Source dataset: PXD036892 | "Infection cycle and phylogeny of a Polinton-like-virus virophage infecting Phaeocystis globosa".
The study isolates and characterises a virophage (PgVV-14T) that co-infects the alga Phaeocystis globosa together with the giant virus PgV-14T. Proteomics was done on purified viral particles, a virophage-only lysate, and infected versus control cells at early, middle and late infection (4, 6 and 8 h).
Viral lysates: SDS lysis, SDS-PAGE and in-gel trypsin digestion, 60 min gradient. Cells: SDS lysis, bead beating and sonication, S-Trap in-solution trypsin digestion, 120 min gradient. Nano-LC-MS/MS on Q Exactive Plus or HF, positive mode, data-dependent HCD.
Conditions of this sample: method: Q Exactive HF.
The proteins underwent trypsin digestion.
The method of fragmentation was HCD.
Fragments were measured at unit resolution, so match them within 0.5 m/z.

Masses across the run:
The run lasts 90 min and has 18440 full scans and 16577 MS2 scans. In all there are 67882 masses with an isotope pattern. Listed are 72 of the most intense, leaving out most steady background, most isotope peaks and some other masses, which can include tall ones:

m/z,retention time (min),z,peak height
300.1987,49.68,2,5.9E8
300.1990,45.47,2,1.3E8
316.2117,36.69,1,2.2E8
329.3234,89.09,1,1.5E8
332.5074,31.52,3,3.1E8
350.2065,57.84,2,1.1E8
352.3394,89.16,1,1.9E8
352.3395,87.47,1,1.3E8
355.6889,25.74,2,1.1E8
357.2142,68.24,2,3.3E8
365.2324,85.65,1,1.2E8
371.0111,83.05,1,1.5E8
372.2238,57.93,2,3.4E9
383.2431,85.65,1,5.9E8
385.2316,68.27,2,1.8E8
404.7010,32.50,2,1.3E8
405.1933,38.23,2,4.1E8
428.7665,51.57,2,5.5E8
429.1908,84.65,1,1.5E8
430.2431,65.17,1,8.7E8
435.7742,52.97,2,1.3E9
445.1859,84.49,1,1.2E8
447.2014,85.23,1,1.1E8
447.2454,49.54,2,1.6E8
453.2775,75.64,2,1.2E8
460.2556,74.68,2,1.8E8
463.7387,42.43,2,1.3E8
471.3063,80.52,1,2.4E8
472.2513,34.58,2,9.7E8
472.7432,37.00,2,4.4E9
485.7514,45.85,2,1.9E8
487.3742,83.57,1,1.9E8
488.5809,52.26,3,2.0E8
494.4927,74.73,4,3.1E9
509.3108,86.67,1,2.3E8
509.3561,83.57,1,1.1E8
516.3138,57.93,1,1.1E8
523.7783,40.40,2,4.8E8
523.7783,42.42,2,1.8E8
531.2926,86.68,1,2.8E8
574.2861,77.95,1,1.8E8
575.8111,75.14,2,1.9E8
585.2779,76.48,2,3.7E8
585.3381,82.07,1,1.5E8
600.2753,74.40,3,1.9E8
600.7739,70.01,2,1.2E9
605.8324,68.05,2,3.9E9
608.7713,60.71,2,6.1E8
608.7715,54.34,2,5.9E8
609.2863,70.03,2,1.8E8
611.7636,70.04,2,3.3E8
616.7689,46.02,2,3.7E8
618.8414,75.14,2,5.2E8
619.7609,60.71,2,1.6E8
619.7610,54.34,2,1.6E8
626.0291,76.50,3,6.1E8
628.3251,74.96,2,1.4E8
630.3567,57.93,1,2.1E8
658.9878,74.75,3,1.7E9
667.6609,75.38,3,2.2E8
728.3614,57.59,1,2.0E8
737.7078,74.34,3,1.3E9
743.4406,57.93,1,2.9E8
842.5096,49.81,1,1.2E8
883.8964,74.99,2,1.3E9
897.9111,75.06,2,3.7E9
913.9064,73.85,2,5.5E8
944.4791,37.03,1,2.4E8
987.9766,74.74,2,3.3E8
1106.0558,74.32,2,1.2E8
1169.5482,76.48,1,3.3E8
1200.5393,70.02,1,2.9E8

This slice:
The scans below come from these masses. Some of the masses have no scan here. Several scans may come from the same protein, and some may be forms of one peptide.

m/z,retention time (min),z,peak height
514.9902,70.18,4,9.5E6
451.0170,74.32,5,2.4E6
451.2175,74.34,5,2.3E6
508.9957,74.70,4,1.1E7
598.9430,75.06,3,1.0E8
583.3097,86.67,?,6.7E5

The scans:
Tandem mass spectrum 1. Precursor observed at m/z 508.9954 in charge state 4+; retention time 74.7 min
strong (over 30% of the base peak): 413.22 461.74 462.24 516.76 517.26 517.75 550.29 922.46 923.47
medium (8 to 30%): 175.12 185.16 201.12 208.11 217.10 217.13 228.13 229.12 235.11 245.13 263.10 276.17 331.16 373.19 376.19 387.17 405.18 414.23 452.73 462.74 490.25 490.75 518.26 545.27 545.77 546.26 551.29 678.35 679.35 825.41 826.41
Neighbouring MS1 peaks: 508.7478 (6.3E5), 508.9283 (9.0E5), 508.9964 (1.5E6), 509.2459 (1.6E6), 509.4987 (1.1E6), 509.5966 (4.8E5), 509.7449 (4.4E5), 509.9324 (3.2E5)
Plausible peptides: unidentified

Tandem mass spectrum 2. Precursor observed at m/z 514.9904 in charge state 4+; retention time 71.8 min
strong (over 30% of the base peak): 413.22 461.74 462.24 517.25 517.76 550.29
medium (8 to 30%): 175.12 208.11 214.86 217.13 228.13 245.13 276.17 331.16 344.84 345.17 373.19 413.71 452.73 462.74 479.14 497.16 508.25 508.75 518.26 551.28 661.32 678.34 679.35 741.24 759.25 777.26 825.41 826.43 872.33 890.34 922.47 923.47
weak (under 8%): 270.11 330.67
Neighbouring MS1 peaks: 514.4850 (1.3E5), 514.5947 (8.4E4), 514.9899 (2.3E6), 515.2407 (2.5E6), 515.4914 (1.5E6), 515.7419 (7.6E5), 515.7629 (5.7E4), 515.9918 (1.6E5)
Plausible peptides: no confident match

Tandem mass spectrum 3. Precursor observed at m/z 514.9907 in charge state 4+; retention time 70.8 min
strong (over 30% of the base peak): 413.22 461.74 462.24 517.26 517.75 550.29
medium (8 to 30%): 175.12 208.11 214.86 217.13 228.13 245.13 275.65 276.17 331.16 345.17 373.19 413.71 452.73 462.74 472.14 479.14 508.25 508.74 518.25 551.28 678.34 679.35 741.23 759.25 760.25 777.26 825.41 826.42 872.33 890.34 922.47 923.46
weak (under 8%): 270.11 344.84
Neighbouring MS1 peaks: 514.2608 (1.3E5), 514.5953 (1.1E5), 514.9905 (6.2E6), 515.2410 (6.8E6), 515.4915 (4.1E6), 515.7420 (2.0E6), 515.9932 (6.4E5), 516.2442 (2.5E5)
Plausible peptides: unidentified

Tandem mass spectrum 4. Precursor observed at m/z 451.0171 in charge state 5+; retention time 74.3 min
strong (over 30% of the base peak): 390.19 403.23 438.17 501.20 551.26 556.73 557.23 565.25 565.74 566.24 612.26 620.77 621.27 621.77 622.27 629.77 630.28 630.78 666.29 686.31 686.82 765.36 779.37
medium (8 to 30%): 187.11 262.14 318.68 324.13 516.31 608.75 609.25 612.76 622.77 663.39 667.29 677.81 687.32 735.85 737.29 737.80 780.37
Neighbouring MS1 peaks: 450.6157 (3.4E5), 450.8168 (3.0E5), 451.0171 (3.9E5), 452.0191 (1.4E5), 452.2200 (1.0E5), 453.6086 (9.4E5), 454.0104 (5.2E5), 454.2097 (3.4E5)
Plausible peptides: {"YSAADGTGHWAAAVGGIGEEGFK": 0.40}
What each peak is: 609.25 y5; 779.37 y7; 765.36 y15++; 565.25 b6; 630.28 b13++; 737.29 b16++; 666.29 y6 or b7; 780.37 y7 isotope

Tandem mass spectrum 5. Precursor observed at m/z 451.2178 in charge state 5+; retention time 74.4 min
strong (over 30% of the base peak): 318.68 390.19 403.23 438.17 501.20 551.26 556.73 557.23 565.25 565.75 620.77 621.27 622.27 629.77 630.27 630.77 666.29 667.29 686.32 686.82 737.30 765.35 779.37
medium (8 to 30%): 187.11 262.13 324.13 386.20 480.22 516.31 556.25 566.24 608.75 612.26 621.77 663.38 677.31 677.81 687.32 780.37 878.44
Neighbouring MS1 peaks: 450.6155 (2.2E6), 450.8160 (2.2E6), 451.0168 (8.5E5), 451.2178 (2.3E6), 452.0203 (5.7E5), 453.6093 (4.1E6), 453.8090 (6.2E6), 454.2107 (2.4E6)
Plausible peptides: {"YSAADGTGHWAAAVGGIGEEGFK selected as M+1": 0.65}
What each peak is: 480.22 y4; 779.37 y7; 765.35 y15++; 565.25 b6; 630.27 b13++; 737.30 b16++; 666.29 y6 or b7; 780.37 y7 isotope

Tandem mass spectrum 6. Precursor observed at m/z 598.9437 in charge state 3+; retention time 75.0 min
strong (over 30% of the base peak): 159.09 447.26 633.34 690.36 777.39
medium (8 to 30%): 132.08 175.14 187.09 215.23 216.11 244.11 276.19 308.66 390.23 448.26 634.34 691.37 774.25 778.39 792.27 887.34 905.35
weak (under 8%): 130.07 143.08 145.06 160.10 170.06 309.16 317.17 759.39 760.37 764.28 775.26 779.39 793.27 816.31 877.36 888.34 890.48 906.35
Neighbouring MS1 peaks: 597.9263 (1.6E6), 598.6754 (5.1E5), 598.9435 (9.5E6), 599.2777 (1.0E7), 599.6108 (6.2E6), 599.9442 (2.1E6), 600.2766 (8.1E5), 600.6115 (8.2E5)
Plausible peptides: {"ERDAYAAGPSDREAER selected as M+2": 0.25, "MAEADAATEGREMRTR": 0.10}
Different peptides fit this precursor.
What each peak is (best match): 175.14 y1; 777.39 b7; 759.39 b7-H2O; 816.31 b8-H2O; 778.39 b7 isotope

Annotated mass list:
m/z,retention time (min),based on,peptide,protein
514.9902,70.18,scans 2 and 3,unassigned,-
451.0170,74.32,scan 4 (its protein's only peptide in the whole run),YSAADGTGHWAAAVGGIGEEGFK (only a guess),"Uncharacterized protein (A0A7S0EHD1), if the peptide is right (rests on one peptide)"
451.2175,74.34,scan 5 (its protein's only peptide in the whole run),YSAADGTGHWAAAVGGIGEEGFK selected as M+1 (uncertain),"Uncharacterized protein (A0A7S0EHD1), if the peptide is right (rests on one peptide)"
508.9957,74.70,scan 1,unassigned,-
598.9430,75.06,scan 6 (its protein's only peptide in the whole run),ERDAYAAGPSDREAER selected as M+2 (only a guess),"Chromatin-remodeling complex ATPase chain (A0A7S0HGF4), if the peptide is right (rests on one peptide)"
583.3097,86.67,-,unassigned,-